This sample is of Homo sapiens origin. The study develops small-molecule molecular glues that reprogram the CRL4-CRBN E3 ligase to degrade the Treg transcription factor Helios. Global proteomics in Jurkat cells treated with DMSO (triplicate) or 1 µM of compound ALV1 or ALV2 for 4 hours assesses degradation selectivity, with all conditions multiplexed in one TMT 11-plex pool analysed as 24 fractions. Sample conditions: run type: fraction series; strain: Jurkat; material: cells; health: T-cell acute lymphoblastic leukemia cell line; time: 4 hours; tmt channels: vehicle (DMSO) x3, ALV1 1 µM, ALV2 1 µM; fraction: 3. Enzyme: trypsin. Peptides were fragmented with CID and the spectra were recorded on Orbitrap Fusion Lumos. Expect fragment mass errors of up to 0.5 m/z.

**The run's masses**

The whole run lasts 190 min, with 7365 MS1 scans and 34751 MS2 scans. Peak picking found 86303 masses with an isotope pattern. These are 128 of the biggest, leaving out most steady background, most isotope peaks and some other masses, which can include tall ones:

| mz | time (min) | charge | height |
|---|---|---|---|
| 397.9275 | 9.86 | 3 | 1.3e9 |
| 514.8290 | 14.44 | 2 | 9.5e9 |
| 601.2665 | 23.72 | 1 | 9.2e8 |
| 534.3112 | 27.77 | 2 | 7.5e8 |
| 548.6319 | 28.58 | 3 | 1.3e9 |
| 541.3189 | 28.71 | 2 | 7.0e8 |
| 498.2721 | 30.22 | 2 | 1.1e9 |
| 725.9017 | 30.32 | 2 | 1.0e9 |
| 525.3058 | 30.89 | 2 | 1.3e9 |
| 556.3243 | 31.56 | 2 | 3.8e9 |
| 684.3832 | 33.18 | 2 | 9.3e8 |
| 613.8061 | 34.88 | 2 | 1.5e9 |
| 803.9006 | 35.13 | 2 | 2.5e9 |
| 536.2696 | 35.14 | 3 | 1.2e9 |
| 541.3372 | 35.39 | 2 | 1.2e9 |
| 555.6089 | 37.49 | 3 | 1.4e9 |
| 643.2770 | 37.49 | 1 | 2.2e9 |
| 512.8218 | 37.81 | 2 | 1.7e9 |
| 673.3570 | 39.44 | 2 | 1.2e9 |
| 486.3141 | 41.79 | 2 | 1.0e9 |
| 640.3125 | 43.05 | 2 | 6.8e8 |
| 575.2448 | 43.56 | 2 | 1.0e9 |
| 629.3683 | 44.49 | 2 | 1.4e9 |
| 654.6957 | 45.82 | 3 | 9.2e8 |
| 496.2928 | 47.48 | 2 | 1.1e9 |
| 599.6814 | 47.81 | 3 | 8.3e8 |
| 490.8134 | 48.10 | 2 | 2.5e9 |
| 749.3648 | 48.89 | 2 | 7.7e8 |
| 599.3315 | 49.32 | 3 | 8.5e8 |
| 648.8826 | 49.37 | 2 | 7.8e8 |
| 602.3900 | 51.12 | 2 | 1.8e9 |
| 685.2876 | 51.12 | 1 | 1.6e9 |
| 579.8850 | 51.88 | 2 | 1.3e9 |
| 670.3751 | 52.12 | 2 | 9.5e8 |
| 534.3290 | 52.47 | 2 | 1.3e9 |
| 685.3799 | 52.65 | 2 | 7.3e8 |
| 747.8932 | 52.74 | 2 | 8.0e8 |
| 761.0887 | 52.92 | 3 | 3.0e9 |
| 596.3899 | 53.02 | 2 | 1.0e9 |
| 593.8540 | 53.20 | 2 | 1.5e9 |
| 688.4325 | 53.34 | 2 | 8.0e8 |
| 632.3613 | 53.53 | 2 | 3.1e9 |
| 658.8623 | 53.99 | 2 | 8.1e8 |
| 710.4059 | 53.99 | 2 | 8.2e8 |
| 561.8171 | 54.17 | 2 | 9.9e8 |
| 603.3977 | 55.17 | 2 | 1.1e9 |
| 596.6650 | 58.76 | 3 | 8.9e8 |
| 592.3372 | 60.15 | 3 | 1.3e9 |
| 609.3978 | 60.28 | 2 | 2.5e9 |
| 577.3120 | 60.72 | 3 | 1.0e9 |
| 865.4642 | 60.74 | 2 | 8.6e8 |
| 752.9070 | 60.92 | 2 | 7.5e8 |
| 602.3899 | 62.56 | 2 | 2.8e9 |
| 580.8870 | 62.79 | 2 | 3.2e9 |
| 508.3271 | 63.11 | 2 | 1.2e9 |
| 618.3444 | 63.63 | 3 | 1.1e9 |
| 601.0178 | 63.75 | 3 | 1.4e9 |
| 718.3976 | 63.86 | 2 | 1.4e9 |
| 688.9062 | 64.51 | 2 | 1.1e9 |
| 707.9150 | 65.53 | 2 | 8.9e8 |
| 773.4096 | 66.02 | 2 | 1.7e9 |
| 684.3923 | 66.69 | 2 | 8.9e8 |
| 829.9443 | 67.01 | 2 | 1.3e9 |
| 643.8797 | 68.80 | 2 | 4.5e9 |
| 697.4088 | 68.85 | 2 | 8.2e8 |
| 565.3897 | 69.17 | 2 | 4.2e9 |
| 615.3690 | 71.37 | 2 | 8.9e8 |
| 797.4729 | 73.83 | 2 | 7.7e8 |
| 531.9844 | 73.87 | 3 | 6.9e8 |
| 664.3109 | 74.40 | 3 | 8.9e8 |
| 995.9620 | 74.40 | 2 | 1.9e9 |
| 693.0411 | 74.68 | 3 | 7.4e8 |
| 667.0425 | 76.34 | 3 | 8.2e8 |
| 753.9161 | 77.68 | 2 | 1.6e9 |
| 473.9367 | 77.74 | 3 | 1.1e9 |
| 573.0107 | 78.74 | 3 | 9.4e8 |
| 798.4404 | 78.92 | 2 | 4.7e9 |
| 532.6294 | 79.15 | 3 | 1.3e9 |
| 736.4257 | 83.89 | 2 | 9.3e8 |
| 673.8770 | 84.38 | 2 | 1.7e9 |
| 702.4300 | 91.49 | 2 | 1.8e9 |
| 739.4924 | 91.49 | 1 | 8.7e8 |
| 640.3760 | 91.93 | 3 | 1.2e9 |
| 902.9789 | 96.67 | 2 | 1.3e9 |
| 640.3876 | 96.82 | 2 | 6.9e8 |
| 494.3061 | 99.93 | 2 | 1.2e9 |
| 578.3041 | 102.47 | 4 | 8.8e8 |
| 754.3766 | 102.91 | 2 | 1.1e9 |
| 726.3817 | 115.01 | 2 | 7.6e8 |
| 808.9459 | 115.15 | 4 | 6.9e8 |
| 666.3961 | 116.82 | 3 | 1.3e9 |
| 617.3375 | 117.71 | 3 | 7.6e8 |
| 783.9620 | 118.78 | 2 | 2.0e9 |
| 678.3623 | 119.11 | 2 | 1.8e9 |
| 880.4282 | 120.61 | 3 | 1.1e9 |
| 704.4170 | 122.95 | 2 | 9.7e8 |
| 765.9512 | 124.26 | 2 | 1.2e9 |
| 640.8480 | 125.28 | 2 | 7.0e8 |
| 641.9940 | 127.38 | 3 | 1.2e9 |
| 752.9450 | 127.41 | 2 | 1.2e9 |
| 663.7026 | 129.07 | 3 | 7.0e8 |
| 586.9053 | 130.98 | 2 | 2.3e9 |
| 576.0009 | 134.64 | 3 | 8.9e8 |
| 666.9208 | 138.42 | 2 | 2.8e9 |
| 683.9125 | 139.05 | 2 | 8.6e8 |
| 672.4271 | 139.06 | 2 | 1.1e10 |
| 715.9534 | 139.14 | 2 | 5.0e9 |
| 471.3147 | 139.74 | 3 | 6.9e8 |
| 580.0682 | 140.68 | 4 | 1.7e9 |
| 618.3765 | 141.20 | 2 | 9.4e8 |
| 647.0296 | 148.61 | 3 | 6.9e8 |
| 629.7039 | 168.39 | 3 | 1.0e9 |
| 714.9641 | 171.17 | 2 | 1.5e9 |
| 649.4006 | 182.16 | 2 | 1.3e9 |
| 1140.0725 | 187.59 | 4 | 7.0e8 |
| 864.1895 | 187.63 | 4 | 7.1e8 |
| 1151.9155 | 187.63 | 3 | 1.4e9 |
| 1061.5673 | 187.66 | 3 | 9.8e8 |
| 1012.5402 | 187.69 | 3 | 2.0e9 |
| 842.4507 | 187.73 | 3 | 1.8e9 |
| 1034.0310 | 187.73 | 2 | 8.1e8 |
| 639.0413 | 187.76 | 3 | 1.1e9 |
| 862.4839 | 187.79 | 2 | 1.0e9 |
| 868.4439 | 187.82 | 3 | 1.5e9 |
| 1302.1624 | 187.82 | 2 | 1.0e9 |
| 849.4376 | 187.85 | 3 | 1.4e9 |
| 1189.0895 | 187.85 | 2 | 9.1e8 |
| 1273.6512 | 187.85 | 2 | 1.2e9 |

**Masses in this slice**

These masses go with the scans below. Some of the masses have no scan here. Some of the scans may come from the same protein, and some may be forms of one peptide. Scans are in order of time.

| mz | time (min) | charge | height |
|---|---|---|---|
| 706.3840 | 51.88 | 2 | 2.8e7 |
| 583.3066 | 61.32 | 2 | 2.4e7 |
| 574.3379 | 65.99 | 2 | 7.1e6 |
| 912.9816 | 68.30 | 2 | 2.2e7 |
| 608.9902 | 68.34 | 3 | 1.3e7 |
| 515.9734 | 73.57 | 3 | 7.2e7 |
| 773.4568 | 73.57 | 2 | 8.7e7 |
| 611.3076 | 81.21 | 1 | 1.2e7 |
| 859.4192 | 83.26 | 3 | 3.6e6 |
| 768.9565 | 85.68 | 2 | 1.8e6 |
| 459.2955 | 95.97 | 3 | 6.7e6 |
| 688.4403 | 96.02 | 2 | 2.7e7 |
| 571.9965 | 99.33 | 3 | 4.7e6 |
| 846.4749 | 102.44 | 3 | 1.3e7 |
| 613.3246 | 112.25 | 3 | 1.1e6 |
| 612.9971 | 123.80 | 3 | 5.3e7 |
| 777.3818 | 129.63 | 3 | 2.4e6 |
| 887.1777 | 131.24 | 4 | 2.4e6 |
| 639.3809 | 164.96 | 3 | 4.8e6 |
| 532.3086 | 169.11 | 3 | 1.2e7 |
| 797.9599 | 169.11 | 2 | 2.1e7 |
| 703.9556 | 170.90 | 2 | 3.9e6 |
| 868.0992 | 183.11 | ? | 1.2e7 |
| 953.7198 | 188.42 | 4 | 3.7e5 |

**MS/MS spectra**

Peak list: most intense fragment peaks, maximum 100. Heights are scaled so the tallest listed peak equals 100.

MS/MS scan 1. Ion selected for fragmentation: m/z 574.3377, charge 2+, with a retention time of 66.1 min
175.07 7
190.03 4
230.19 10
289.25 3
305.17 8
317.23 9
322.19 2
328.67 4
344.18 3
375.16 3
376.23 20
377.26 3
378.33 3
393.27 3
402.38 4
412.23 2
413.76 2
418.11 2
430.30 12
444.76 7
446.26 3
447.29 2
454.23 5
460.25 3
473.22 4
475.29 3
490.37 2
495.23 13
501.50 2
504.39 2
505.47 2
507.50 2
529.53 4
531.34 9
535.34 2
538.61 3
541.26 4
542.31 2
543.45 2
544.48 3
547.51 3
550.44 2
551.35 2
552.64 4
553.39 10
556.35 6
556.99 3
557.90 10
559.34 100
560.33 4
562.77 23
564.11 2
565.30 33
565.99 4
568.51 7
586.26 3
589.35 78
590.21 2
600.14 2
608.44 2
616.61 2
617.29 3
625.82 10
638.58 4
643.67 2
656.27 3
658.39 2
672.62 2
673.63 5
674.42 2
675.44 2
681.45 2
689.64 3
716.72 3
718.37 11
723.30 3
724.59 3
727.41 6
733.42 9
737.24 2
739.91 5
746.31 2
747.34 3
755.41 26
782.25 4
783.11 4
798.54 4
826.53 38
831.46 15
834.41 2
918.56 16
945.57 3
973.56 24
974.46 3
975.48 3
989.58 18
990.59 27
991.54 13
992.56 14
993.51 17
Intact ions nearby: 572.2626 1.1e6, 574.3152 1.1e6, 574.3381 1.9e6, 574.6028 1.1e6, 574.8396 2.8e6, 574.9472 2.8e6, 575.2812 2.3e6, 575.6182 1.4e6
Fragment assignments: 559.34 b3, 589.35 y5, 826.53 b6, 565.30 p-18^2, 755.41 b5, 973.56 b7, 376.23 y3-17, 831.46 y7, 430.30 b2, 718.37 y6, 531.34 a3, 317.23 b1, 305.17 y2-17, 175.07 y1, 402.38 a2, 560.33 b3 iso1, 541.26 b3-18, 393.27 y3, 289.25 a1, 377.26 y3-17 iso1, 475.29 y4-17, 974.46 b7 iso1, 322.19 y2, 590.21 y5 iso1, 412.23 b2-18
Ranked matches:
* [TMT6plex]-SLEPVAFR - 99%
Source protein: Coronin-7 (CORO7, P57737)

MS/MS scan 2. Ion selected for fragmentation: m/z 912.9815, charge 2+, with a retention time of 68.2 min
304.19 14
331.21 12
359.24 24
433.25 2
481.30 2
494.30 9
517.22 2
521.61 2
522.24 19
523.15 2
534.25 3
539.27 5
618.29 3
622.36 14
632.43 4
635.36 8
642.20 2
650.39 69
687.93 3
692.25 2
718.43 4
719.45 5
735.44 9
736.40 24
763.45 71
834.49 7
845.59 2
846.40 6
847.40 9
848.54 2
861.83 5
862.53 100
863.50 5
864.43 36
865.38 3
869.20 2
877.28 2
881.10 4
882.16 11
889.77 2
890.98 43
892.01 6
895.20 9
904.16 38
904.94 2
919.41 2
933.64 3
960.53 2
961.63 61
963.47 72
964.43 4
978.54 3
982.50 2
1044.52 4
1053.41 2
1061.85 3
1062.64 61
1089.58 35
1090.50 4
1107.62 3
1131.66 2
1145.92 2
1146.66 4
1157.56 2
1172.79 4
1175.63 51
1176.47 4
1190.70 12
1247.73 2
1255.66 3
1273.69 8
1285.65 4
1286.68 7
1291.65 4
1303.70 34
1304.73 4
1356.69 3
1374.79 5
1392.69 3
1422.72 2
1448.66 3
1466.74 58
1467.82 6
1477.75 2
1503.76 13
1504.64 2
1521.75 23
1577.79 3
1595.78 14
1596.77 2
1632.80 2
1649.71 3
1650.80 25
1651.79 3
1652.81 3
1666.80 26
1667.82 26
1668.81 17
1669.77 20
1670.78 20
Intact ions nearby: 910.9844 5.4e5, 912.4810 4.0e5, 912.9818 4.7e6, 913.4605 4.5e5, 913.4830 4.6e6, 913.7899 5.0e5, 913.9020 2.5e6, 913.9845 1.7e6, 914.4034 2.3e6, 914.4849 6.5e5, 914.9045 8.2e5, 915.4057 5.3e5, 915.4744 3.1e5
Fragment assignments: 862.53 b5, 963.47 y8, 763.45 b4, 650.39 b3, 961.63 b6, 1062.64 y9, 1466.74 y12, 1175.63 y10, 904.16 p-18^2, 864.43 y7, 1089.58 b7, 1303.70 y11, 1650.80 b12, 359.24 b1, 736.40 y6, 1521.75 b11, 522.24 b2, 622.36 a3, 304.19 y2, 1503.76 b11-18, 1190.70 b8, 331.21 a1, 494.30 a2, 735.44 a4, 847.40 y7-17, 635.36 y5, 1273.69 b9-18, 1286.68 y11-17, 834.49 a5, 1467.82 y12 iso1, 846.40 y7-18, 863.50 b5 iso1, 1374.79 b10-18, 1291.65 b9, 964.43 y8 iso1, 1172.79 b8-18, 718.43 y6-18, 632.43 b3-18, 1304.73 y11 iso1, 1176.47 y10 iso1, 1285.65 y11-18, 1090.50 b7 iso1, 1044.52 y9-18, 534.25 y4, 865.38 y7 iso1, 933.64 a6, 1651.79 b12 iso1, 1392.69 b10, 618.29 y5-17, 433.25 y3, 517.22 y4-17, 523.15 b2 iso1, 1504.64 b11-18 iso1, 848.54 y7-17 iso1
Ranked matches:
* [TMT6plex]-EYQLVVQTTTEER - 99%
Source protein: Kinetochore protein NDC80 homolog (NDC80, O14777)

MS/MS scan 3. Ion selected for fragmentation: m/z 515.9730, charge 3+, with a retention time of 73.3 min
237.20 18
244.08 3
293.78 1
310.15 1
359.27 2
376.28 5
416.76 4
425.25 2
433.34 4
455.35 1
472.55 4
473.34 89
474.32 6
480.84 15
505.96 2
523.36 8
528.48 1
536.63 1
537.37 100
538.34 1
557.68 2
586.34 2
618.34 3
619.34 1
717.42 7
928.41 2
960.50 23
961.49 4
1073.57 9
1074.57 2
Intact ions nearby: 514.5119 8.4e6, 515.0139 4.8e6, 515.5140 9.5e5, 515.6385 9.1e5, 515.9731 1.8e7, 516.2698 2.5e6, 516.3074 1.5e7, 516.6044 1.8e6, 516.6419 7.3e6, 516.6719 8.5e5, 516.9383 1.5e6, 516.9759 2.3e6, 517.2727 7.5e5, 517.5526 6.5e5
Fragment assignments: 537.37 b7^2, 473.34 y2, 960.50 b6, 237.20 y2^2, 480.84 b6^2, 1073.57 b7, 717.42 b4, 474.32 y2 iso1, 376.28 y1, 961.49 b6 iso1, 416.76 b5^2, 618.34 b3, 586.34 y3, 619.34 b3 iso1
Ranked matches:
* [TMT6plex]-PQYVDQIPK[TMT6plex] - 90%
* [TMT6plex]-NELQQTINK[TMT6plex] - 5%
Source protein: ATP-binding cassette sub-family E member 1 (ABCE1, P61221)

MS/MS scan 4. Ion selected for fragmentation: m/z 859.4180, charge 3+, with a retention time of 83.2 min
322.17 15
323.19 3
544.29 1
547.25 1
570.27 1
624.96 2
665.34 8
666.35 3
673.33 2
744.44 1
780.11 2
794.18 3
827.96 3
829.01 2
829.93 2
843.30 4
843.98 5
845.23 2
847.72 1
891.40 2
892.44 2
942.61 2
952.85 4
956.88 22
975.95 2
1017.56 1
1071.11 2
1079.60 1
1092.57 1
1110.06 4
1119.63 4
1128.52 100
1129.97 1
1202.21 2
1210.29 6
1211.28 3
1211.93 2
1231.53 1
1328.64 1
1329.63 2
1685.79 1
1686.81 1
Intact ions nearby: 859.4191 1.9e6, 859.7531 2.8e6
Fragment assignments: 1128.52 b18^2, 956.88 b15^2, 322.17 y2, 665.34 y5, 952.85 y16^2, 843.30 b13^2, 666.35 y5 iso1, 624.96 b9^2, 891.40 y7, 544.29 b3, 1685.79 b13
Ranked matches:
* [TMT6plex]-EGQEATC[Carbamidomethyl]SRPQIVPEPMDFR - 99%
Source protein: Isoform Sp100-C of Nuclear autoantigen Sp-100 (SP100, P23497-4) (or a close relative)

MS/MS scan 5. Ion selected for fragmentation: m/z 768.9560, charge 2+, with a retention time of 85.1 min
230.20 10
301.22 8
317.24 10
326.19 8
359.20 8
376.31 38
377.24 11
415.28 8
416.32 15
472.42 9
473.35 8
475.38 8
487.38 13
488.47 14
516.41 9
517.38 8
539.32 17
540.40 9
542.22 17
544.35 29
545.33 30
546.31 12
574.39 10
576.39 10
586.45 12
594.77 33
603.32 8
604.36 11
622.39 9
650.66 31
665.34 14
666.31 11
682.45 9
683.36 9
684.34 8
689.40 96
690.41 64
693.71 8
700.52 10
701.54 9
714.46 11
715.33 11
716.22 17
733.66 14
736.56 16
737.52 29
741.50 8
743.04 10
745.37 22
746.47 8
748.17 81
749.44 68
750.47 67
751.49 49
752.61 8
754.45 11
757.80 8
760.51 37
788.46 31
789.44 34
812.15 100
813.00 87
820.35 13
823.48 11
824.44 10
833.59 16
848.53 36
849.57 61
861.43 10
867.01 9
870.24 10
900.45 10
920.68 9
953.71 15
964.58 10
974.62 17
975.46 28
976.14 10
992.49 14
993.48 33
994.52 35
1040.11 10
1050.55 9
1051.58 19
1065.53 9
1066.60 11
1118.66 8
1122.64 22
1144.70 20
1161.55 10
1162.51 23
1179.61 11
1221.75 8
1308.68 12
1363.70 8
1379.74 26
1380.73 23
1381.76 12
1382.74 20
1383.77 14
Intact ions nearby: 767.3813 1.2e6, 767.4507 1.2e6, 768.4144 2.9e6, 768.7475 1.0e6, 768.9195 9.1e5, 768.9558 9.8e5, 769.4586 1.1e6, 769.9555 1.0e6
Fragment assignments: 689.40 b5, 749.44 y4, 376.31 y1, 848.53 y5, 788.46 b6, 539.32 y2, 416.32 b2, 487.38 b3, 377.24 y1 iso1, 574.39 b4, 317.24 b1, 1050.55 y7, 359.20 y1-17
Ranked matches:
* [TMT6plex]-SVASDVPLYK[TMT6plex] - 99%
Source protein: Polycomb group protein ASXL1 (ASXL1, Q8IXJ9)

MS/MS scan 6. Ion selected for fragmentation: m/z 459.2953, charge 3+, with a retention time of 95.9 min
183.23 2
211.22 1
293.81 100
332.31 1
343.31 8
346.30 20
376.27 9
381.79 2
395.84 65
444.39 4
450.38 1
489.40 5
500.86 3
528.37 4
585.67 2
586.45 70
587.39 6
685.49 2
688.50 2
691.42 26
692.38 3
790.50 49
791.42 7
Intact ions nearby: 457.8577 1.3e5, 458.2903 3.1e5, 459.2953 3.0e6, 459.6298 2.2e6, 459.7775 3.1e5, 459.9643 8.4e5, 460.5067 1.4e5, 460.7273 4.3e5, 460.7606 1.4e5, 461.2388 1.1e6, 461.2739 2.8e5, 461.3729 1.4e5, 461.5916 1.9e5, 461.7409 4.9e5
Fragment assignments: 293.81 y3^2, 586.45 y3, 395.84 b5^2, 790.50 b5, 691.42 b4, 346.30 b4^2, 376.27 y1, 343.31 y4^2, 791.42 b5 iso1, 587.39 y3 iso1, 489.40 y2, 444.39 b6^2, 528.37 b3, 500.86 b7^2, 692.38 b4 iso1, 685.49 y4
Ranked matches:
* [TMT6plex]-AQVYVPLK[TMT6plex] - 99%
Source protein: Kinetochore protein NDC80 homolog (NDC80, O14777)

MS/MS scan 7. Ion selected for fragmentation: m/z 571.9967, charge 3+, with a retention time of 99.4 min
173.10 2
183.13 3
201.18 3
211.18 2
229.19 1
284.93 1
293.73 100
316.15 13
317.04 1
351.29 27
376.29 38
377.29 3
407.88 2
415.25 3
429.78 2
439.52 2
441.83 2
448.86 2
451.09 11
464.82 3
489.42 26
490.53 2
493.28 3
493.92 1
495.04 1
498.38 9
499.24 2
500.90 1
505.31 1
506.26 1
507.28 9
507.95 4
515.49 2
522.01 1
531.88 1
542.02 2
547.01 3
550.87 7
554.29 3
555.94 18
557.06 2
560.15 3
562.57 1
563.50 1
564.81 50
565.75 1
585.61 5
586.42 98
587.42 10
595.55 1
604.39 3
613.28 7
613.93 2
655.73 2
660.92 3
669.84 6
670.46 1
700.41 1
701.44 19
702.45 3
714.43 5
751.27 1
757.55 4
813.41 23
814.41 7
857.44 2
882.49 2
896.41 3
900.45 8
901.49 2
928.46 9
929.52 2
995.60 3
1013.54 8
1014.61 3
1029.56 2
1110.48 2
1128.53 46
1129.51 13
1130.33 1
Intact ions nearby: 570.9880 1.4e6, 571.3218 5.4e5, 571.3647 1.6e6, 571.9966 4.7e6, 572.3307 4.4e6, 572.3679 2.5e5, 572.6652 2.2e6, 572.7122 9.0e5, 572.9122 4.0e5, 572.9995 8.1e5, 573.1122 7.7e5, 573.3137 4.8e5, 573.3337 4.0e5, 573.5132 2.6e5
Fragment assignments: 293.73 y3^2, 586.42 y3, 564.81 b11^2, 1128.53 b11, 376.29 y1, 351.29 y4^2, 489.42 y2, 813.41 b8, 701.44 y4, 555.94 b11-18^2, 1129.51 b11 iso1, 451.09 b9^2 or y6^2, 587.42 y3 iso1, 498.38 b10-18^2, 507.28 b10^2, 900.45 b9, 1013.54 b10, 613.28 b12^2, 814.41 b8 iso1, 669.84 b13^2, 714.43 b7, 757.55 y12^2, 660.92 b13-18^2, 604.39 b12-18^2, 201.18 b2, 183.13 b2-18, 377.29 y1 iso1, 702.45 y4 iso1, 995.60 b10-18, 1014.61 b10 iso1, 173.10 a2, 490.53 y2 iso1
Ranked matches:
* SIAFHSAVSLDPIK[TMT6plex] - 99%
Source protein: Serine-threonine kinase receptor-associated protein (STRAP, Q9Y3F4)

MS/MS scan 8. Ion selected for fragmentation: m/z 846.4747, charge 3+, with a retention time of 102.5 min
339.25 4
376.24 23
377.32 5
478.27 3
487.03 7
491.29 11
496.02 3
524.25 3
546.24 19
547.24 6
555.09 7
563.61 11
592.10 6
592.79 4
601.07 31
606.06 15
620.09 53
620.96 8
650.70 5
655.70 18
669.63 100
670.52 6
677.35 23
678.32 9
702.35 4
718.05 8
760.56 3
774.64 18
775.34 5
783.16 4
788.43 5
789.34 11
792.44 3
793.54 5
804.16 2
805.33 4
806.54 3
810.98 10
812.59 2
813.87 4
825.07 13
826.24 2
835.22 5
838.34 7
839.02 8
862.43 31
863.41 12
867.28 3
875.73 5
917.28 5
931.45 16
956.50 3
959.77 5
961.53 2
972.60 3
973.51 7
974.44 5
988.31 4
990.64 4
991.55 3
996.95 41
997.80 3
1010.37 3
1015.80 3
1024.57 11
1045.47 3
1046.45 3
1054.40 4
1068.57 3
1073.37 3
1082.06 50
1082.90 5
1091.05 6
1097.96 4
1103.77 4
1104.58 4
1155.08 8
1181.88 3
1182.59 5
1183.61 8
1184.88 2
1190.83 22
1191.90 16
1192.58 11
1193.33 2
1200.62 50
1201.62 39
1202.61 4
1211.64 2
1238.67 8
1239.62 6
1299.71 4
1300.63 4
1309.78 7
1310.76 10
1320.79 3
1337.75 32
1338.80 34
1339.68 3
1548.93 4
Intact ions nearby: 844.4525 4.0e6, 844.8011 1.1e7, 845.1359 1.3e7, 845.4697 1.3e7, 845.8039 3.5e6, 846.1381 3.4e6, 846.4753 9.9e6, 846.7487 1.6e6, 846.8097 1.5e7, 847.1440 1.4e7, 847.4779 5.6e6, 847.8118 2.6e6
Fragment assignments: 669.63 b11^2, 620.09 b10^2, 1082.06 b19^2, 1200.62 y9, 996.95 y17^2, 1201.62 y9 iso1, 1338.80 b11 iso1, 1337.75 b11, 862.43 y6, 601.07 y9^2, 376.24 y1, 677.35 y4, 546.24 b3, 774.64 b13^2, 931.45 b16^2, 863.41 y6 iso1, 563.61 b9^2, 491.29 y2, 678.32 y4 iso1, 1238.67 b10, 718.05 b12^2, 1183.61 y9-17, 973.51 y7-17, 1239.62 b10 iso1, 547.24 b3 iso1, 377.32 y1 iso1, 1182.59 y9-18, 974.44 y7-17 iso1, 990.64 y7, 805.33 y5, 702.35 b4, 1299.71 y10, 1068.57 b8, 478.27 b7^2, 991.55 y7 iso1
Ranked matches:
* [TMT6plex]-NSDRPGVLGIVPLQGQGEDK[TMT6plex] - 99%
Source protein: Coronin-7 (CORO7, P57737)

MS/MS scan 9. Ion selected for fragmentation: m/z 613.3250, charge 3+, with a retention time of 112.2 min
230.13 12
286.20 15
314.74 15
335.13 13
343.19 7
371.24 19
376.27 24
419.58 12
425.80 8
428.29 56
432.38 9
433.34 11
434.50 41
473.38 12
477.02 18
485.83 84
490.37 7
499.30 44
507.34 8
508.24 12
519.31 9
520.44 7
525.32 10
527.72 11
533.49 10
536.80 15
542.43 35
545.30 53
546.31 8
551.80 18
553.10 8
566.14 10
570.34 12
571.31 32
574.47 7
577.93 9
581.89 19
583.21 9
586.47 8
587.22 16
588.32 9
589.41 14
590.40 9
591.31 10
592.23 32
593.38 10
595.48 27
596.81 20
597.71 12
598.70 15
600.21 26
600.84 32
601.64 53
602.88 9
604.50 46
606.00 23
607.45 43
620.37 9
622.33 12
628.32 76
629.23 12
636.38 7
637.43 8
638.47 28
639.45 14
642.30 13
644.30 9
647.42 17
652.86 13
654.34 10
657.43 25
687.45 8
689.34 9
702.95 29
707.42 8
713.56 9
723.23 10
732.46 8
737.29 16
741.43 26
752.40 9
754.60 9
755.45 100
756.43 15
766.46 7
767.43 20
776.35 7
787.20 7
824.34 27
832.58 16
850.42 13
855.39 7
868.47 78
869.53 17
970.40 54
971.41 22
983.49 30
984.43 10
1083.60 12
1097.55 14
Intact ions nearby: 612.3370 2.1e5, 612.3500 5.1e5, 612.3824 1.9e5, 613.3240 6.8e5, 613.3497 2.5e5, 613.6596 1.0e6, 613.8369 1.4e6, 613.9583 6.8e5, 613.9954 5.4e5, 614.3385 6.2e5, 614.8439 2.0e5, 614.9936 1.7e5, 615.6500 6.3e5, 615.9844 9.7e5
Fragment assignments: 755.45 b4, 485.83 y8^2, 868.47 b5, 628.32 y5, 428.29 y7^2, 970.40 y8, 545.30 b2, 607.45 p-18^3, 542.43 y9^2, 571.31 y4, 983.49 b6, 702.95 b10^2 or y12-18^2, 741.43 y6, 606.00 b8^2, 971.41 y8 iso1, 371.24 y6^2, 647.42 y11^2, 869.53 b5 iso1, 832.58 b12^2, 756.43 b4 iso1, 286.20 y4^2 or y7^3, 1097.55 b7, 642.30 b3, 335.13 y2, 629.23 y5 iso1, 1083.60 y9, 984.43 b6 iso1, 752.40 b11^2, 546.31 b2 iso1, 855.39 y7
Ranked matches:
* [TMT6plex]-WEPLLN[Deamidated]NLGHVC[Carbamidomethyl]R - 95%
Source protein: Cell division cycle protein 16 homolog (CDC16, Q13042)

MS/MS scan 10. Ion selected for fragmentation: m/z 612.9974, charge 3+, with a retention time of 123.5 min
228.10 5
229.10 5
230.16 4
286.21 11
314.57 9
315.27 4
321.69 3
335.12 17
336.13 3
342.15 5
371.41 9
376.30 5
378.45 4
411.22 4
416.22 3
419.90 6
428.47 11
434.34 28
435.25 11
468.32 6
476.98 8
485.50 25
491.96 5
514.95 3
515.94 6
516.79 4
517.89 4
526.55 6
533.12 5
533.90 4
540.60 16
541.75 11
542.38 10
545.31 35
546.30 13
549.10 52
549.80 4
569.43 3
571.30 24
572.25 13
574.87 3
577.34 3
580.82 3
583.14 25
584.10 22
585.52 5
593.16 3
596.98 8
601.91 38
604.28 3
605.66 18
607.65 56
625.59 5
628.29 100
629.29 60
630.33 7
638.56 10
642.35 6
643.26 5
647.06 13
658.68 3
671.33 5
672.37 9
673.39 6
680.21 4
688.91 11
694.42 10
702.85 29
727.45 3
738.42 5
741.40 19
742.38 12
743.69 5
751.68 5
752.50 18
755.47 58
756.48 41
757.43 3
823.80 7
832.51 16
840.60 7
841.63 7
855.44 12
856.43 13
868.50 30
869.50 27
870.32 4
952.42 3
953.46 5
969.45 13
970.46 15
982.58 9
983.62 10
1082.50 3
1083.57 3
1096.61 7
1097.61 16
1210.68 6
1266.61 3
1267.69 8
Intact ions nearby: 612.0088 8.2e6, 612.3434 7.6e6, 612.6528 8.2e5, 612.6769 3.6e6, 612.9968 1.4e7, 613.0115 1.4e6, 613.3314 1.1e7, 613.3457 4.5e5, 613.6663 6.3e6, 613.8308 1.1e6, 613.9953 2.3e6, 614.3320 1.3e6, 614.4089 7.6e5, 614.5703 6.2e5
Relative to scan 9, the neutral mass is about 0.98 Da lighter. The peaks in common include scan 9's y4, y5, y6, y6^2, y7, y7^2, y8^2 and y11^2.
Fragment assignments: 628.29 y5, 755.47 b4, 549.10 b7^2, 545.31 b2, 868.50 b5, 434.34 y3, 485.50 y8^2, 571.30 y4, 741.40 y6, 605.66 b8^2, 335.12 y2, 546.30 b2 iso1, 969.45 y8, 647.06 y11^2, 855.44 y7, 742.38 y6 iso1, 428.47 y7^2, 286.21 y4^2 or y7^3, 435.25 y3 iso1, 982.58 b6, 371.41 y6^2, 1096.61 b7, 642.35 b3, 1082.50 y9
Ranked matches:
* [TMT6plex]-WEPLLNNLGHVC[Carbamidomethyl]R - 99%
Source protein: Cell division cycle protein 16 homolog (CDC16, Q13042)

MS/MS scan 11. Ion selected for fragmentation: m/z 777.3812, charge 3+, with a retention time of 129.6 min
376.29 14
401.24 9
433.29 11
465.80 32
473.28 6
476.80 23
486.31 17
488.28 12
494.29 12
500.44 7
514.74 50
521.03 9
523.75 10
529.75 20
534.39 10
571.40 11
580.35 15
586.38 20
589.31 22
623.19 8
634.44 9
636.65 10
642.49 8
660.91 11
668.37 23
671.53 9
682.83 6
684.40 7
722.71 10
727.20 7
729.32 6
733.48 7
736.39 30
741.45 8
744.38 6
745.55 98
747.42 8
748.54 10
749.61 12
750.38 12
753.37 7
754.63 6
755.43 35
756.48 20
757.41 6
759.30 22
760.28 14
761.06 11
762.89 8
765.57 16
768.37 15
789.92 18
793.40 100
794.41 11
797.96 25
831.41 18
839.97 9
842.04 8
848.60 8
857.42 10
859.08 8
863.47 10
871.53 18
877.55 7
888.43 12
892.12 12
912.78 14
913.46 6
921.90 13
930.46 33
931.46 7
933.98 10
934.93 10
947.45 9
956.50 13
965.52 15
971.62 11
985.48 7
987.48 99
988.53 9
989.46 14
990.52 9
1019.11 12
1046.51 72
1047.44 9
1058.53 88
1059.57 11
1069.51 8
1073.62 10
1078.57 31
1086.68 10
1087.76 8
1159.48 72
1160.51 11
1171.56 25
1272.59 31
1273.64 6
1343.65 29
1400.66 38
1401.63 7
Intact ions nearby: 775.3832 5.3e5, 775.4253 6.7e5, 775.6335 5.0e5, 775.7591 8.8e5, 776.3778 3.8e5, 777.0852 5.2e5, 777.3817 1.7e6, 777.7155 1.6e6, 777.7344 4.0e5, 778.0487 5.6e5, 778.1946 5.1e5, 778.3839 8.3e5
Fragment assignments: 793.40 y7, 987.48 y9, 1058.53 y10, 1046.51 b7, 1159.48 b8, 1400.66 b11, 930.46 y8, 465.80 y8^2, 1078.57 b18^2, 1272.59 b9, 736.39 y6, 1343.65 b10, 797.96 b13^2, 1171.56 y11, 668.37 b3, 589.31 y5, 586.38 y11^2, 529.75 y10^2, 831.41 b4, 871.53 b14^2, 965.52 b16^2, 989.46 b6, 921.90 b15^2, 956.50 b16-18^2, 488.28 y4, 888.43 b5, 494.29 y9^2, 1160.51 b8 iso1, 794.41 y7 iso1, 1059.57 y10 iso1, 671.53 y13^2, 1047.44 b7 iso1, 401.24 y3, 988.53 y9 iso1, 990.52 b6 iso1, 741.45 y15-18^2, 1069.51 b18-18^2, 931.46 y8 iso1, 1401.63 b11 iso1, 985.48 y18^2, 1273.64 b9 iso1
Ranked matches:
* [TMT6plex]-MC[Carbamidomethyl]FYGTGLIAGHGFTSPER - 99%
Source protein: F-box only protein 31 (FBXO31, Q5XUX0)

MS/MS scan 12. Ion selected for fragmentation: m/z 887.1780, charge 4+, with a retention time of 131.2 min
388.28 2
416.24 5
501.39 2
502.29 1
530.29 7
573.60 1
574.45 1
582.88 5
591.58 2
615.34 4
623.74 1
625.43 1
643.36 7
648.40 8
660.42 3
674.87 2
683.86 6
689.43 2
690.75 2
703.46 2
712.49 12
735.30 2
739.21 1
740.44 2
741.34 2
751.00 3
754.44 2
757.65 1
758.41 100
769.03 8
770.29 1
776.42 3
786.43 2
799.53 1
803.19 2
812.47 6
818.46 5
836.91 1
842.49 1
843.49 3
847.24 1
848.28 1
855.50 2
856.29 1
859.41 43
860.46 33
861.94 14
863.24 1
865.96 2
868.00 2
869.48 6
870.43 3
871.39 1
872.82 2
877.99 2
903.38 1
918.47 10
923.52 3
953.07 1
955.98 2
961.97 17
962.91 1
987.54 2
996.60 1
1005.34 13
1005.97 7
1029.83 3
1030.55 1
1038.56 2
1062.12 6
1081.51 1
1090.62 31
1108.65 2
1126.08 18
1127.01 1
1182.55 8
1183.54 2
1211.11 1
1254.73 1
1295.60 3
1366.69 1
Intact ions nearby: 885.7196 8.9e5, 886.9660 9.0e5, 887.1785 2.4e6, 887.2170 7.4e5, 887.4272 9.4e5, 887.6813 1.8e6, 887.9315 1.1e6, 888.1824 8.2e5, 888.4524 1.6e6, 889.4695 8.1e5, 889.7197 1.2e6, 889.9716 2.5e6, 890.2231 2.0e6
Fragment assignments: 758.41 b6-18, 1090.62 y20^2, 1126.08 y21^2, 961.97 y17^2, 861.94 y15^2, 1005.34 y18^2, 712.49 b13^2, 918.47 y16^2, 1182.55 b10 or y22^2, 1062.12 y19^2, 818.46 y14^2, 923.52 b7, 1295.60 b11, 776.42 b6, 689.43 b5, 754.44 y13^2, 1038.56 b8
Ranked matches:
* [TMT6plex]-IGTSTSFDSGIAGLSSISQC[Carbamidomethyl]TSSSQLDETSHR - 99%
Source protein: Kinesin-like protein KIF20A (KIF20A, O95235)

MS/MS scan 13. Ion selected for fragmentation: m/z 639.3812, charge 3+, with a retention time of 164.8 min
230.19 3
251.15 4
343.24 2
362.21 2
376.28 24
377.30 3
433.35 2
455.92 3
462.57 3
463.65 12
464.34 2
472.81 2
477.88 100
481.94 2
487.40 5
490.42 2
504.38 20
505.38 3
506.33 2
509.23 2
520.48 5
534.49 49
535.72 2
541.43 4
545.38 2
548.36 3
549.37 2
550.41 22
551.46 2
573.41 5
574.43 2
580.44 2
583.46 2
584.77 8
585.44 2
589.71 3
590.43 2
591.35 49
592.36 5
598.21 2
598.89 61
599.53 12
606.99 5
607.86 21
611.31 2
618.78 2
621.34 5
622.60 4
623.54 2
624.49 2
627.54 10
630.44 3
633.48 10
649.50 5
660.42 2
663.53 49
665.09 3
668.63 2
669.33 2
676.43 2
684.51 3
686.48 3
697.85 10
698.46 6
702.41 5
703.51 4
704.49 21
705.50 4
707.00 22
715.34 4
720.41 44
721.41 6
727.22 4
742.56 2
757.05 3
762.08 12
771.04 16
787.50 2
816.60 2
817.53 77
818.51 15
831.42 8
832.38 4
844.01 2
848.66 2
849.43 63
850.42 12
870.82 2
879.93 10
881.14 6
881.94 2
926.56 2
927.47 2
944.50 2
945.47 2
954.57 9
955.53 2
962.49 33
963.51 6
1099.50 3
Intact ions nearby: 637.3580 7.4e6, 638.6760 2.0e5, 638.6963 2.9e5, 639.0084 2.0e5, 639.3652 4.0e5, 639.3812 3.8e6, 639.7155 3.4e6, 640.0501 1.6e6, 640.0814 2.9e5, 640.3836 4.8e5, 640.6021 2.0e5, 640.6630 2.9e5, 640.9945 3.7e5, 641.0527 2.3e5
Fragment assignments: 477.88 b6^2, 817.53 b5, 849.43 y5, 598.89 b8^2, 591.35 y3 or b3, 663.53 y9^2 or b9^2, 534.49 b7^2, 720.41 y4, 962.49 y6, 376.28 y1, 707.00 b10^2, 550.41 y7^2, 704.49 b4, 504.38 y2, 771.04 b11^2, 818.51 b5 iso1, 850.42 y5 iso1, 762.08 b11-18^2, 697.85 b10-18^2, 633.48 p-18^3, 954.57 b6, 831.42 y5-18, 721.41 y4 iso1, 963.51 y6 iso1, 606.99 y8^2, 702.41 y4-18, 705.50 b4 iso1, 1099.50 y7, 686.48 b4-18, 505.38 y2 iso1, 377.30 y1 iso1, 787.50 y11^2, 343.24 b1, 481.94 y6^2, 955.53 b6 iso1
Ranked matches:
* [TMT6plex]-LFTILHLEESQK[TMT6plex] - 99%
Source protein: Calcium uniporter regulatory subunit MCUb, mitochondrial (MCUB, Q9NWR8)

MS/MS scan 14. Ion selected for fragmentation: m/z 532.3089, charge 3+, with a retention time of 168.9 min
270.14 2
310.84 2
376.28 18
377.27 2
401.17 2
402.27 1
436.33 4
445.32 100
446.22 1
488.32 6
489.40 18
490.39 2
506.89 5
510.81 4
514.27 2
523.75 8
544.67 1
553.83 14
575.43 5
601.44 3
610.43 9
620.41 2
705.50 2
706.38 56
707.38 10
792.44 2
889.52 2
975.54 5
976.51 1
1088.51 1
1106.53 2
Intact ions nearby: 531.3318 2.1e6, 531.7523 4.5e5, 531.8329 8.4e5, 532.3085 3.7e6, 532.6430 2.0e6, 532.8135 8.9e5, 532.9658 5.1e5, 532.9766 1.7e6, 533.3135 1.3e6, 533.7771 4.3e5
Fragment assignments: 376.28 y1, 489.40 y2, 490.39 b2, 1106.53 b8
Ranked matches:
* [TMT6plex]-FIDLSADDIK[TMT6plex] - 90%
* [TMT6plex]-SEPYTEGLLK[TMT6plex] - 5%
Source protein: Synapse differentiation-inducing gene protein 1 (SYNDIG1, Q9H7V2)

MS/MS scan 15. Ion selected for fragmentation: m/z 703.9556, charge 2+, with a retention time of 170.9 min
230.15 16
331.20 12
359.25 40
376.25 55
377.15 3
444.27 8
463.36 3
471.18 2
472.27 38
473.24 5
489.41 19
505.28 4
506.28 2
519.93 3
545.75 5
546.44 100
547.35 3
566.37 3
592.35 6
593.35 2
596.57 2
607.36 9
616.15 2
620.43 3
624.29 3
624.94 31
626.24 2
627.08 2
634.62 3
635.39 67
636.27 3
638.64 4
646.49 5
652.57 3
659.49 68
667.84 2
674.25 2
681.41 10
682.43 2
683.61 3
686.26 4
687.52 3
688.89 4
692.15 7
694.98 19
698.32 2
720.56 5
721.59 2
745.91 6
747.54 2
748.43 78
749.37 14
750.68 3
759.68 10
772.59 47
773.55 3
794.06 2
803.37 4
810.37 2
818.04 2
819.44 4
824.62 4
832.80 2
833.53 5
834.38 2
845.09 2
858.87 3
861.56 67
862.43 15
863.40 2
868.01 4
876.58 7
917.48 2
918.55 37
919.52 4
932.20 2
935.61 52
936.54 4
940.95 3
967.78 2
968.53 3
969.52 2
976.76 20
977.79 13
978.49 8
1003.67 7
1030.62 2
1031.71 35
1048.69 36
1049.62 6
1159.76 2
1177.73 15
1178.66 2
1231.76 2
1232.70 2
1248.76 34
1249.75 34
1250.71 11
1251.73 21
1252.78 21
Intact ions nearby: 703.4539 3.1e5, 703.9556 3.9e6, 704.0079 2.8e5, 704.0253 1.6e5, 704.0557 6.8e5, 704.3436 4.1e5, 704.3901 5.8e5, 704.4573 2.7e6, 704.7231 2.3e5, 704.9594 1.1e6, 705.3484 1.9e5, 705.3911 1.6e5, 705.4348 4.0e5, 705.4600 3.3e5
Fragment assignments: 546.44 y3, 748.43 b4, 659.49 y4, 861.56 b5, 635.39 b3, 376.25 y1, 935.61 y6, 772.59 y5, 359.25 b1, 472.27 b2, 918.55 b6, 1048.69 y7, 1031.71 b7, 694.98 p-18^2, 489.41 y2, 862.43 b5 iso1, 749.37 b4 iso1, 331.20 a1, 607.36 a3, 444.27 a2, 1003.67 a7, 1049.62 y7 iso1, 833.53 a5, 473.24 b2 iso1, 919.52 b6 iso1, 936.54 y6 iso1, 773.55 y5 iso1, 636.27 b3 iso1, 377.15 y1 iso1, 547.35 y3 iso1
Ranked matches:
* [TMT6plex]-ELYLLGIK[TMT6plex] - 99%
Source protein: Phosphatidylinositol polyphosphate 5-phosphatase type IV (INPP5E, Q9NRR6)

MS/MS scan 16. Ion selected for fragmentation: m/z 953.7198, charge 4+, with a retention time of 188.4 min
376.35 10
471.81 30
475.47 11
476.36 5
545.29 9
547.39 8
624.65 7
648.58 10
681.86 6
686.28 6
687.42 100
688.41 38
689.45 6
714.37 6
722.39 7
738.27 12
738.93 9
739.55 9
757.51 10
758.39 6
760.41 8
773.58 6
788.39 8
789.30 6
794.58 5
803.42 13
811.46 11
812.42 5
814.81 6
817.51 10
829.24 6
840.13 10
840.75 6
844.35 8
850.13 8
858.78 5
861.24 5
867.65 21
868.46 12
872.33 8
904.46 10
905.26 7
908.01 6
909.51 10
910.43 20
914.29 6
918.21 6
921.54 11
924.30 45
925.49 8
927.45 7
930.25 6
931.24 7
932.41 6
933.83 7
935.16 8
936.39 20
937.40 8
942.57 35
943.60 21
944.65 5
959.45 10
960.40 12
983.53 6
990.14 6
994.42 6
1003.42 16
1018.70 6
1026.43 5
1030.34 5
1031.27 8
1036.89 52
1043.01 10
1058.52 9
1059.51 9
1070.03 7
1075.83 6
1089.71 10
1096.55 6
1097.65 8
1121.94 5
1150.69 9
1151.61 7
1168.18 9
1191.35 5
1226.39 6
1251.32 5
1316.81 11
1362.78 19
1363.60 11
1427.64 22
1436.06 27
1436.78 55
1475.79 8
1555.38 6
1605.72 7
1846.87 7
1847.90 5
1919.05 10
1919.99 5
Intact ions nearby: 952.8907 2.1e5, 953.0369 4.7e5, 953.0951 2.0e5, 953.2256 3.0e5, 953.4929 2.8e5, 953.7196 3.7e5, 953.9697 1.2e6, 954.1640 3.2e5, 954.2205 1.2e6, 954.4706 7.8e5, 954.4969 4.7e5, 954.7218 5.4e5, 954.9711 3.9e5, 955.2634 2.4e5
Fragment assignments: 687.42 y4, 924.30 b14^2, 688.41 y4 iso1, 942.57 y7, 471.81 y7^2, 1436.06 b23^2, 943.60 y7 iso1, 867.65 b13^2, 1362.78 y10, 1003.42 b16^2, 475.47 y2, 1363.60 y10 iso1, 904.46 y14^2, 840.13 y13^2, 959.45 b15^2, 1089.71 y8, 376.35 y1, 739.55 y11^2, 1168.18 b19^2, 545.29 y8^2, 1058.52 b17-18^2, 547.39 b3, 1475.79 b11, 1846.87 b14, 773.58 b5, 983.53 y16^2, 1847.90 b14 iso1
Ranked matches:
* [TMT6plex]-IGFPETTEEELEEIASENSDC[Carbamidomethyl]IFPSAPDVK[TMT6plex] - 99%
Source protein: Serine-threonine kinase receptor-associated protein (STRAP, Q9Y3F4)

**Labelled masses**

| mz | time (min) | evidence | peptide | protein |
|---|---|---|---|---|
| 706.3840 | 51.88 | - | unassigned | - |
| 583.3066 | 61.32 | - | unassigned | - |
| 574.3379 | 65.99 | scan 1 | [TMT6plex]-SLEPVAFR | CORO7 |
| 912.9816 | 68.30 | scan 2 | [TMT6plex]-EYQLVVQTTTEER | NDC80 |
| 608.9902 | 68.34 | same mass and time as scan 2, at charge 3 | [TMT6plex]-EYQLVVQTTTEER | NDC80 |
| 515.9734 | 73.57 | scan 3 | [TMT6plex]-PQYVDQIPK[TMT6plex] | ABCE1 |
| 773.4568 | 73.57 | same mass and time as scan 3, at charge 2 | [TMT6plex]-PQYVDQIPK[TMT6plex] | ABCE1 |
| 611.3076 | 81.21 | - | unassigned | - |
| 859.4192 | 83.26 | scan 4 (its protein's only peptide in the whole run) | [TMT6plex]-EGQEATC[Carbamidomethyl]SRPQIVPEPMDFR | SP100 (or a close relative) (rests on one peptide) |
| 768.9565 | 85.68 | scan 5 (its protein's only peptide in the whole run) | [TMT6plex]-SVASDVPLYK[TMT6plex] | ASXL1 (rests on one peptide) |
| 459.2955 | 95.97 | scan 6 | [TMT6plex]-AQVYVPLK[TMT6plex] | NDC80 |
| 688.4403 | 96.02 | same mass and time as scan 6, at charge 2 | [TMT6plex]-AQVYVPLK[TMT6plex] | NDC80 |
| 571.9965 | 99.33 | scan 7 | SIAFHSAVSLDPIK[TMT6plex] | STRAP |
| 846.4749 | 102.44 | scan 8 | [TMT6plex]-NSDRPGVLGIVPLQGQGEDK[TMT6plex] | CORO7 |
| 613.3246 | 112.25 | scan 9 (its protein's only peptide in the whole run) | [TMT6plex]-WEPLLN[Deamidated]NLGHVC[Carbamidomethyl]R | CDC16 (rests on one peptide) |
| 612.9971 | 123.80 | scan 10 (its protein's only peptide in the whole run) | [TMT6plex]-WEPLLNNLGHVC[Carbamidomethyl]R | CDC16 (rests on one peptide) |
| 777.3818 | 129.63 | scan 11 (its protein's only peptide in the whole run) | [TMT6plex]-MC[Carbamidomethyl]FYGTGLIAGHGFTSPER | FBXO31 (rests on one peptide) |
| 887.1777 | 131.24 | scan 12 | [TMT6plex]-IGTSTSFDSGIAGLSSISQC[Carbamidomethyl]TSSSQLDETSHR | KIF20A |
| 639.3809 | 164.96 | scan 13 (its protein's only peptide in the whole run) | [TMT6plex]-LFTILHLEESQK[TMT6plex] | MCUB (rests on one peptide) |
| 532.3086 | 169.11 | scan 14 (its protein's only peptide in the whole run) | [TMT6plex]-FIDLSADDIK[TMT6plex] | SYNDIG1 (rests on one peptide) |
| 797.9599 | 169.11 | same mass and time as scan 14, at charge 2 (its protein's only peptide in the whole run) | [TMT6plex]-FIDLSADDIK[TMT6plex] | SYNDIG1 (rests on one peptide) |
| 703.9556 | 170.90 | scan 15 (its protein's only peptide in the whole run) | [TMT6plex]-ELYLLGIK[TMT6plex] | INPP5E (rests on one peptide) |
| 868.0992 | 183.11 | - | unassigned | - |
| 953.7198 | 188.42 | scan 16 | [TMT6plex]-IGFPETTEEELEEIASENSDC[Carbamidomethyl]IFPSAPDVK[TMT6plex] | STRAP |

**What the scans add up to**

- Scans 1 and 8: 2 peptides of Coronin-7 (CORO7, P57737). These scans cover residues 48-67 and 807-814 of its 925 residues.
- Scans 2 and 6: 2 peptides of Kinetochore protein NDC80 homolog (NDC80, O14777). These scans cover residues 455-462 and 563-575 of its 642 residues.
- Scans 7 and 16: 2 peptides of Serine-threonine kinase receptor-associated protein (STRAP, Q9Y3F4). These scans cover residues 205-218 and 320-349 of its 350 residues.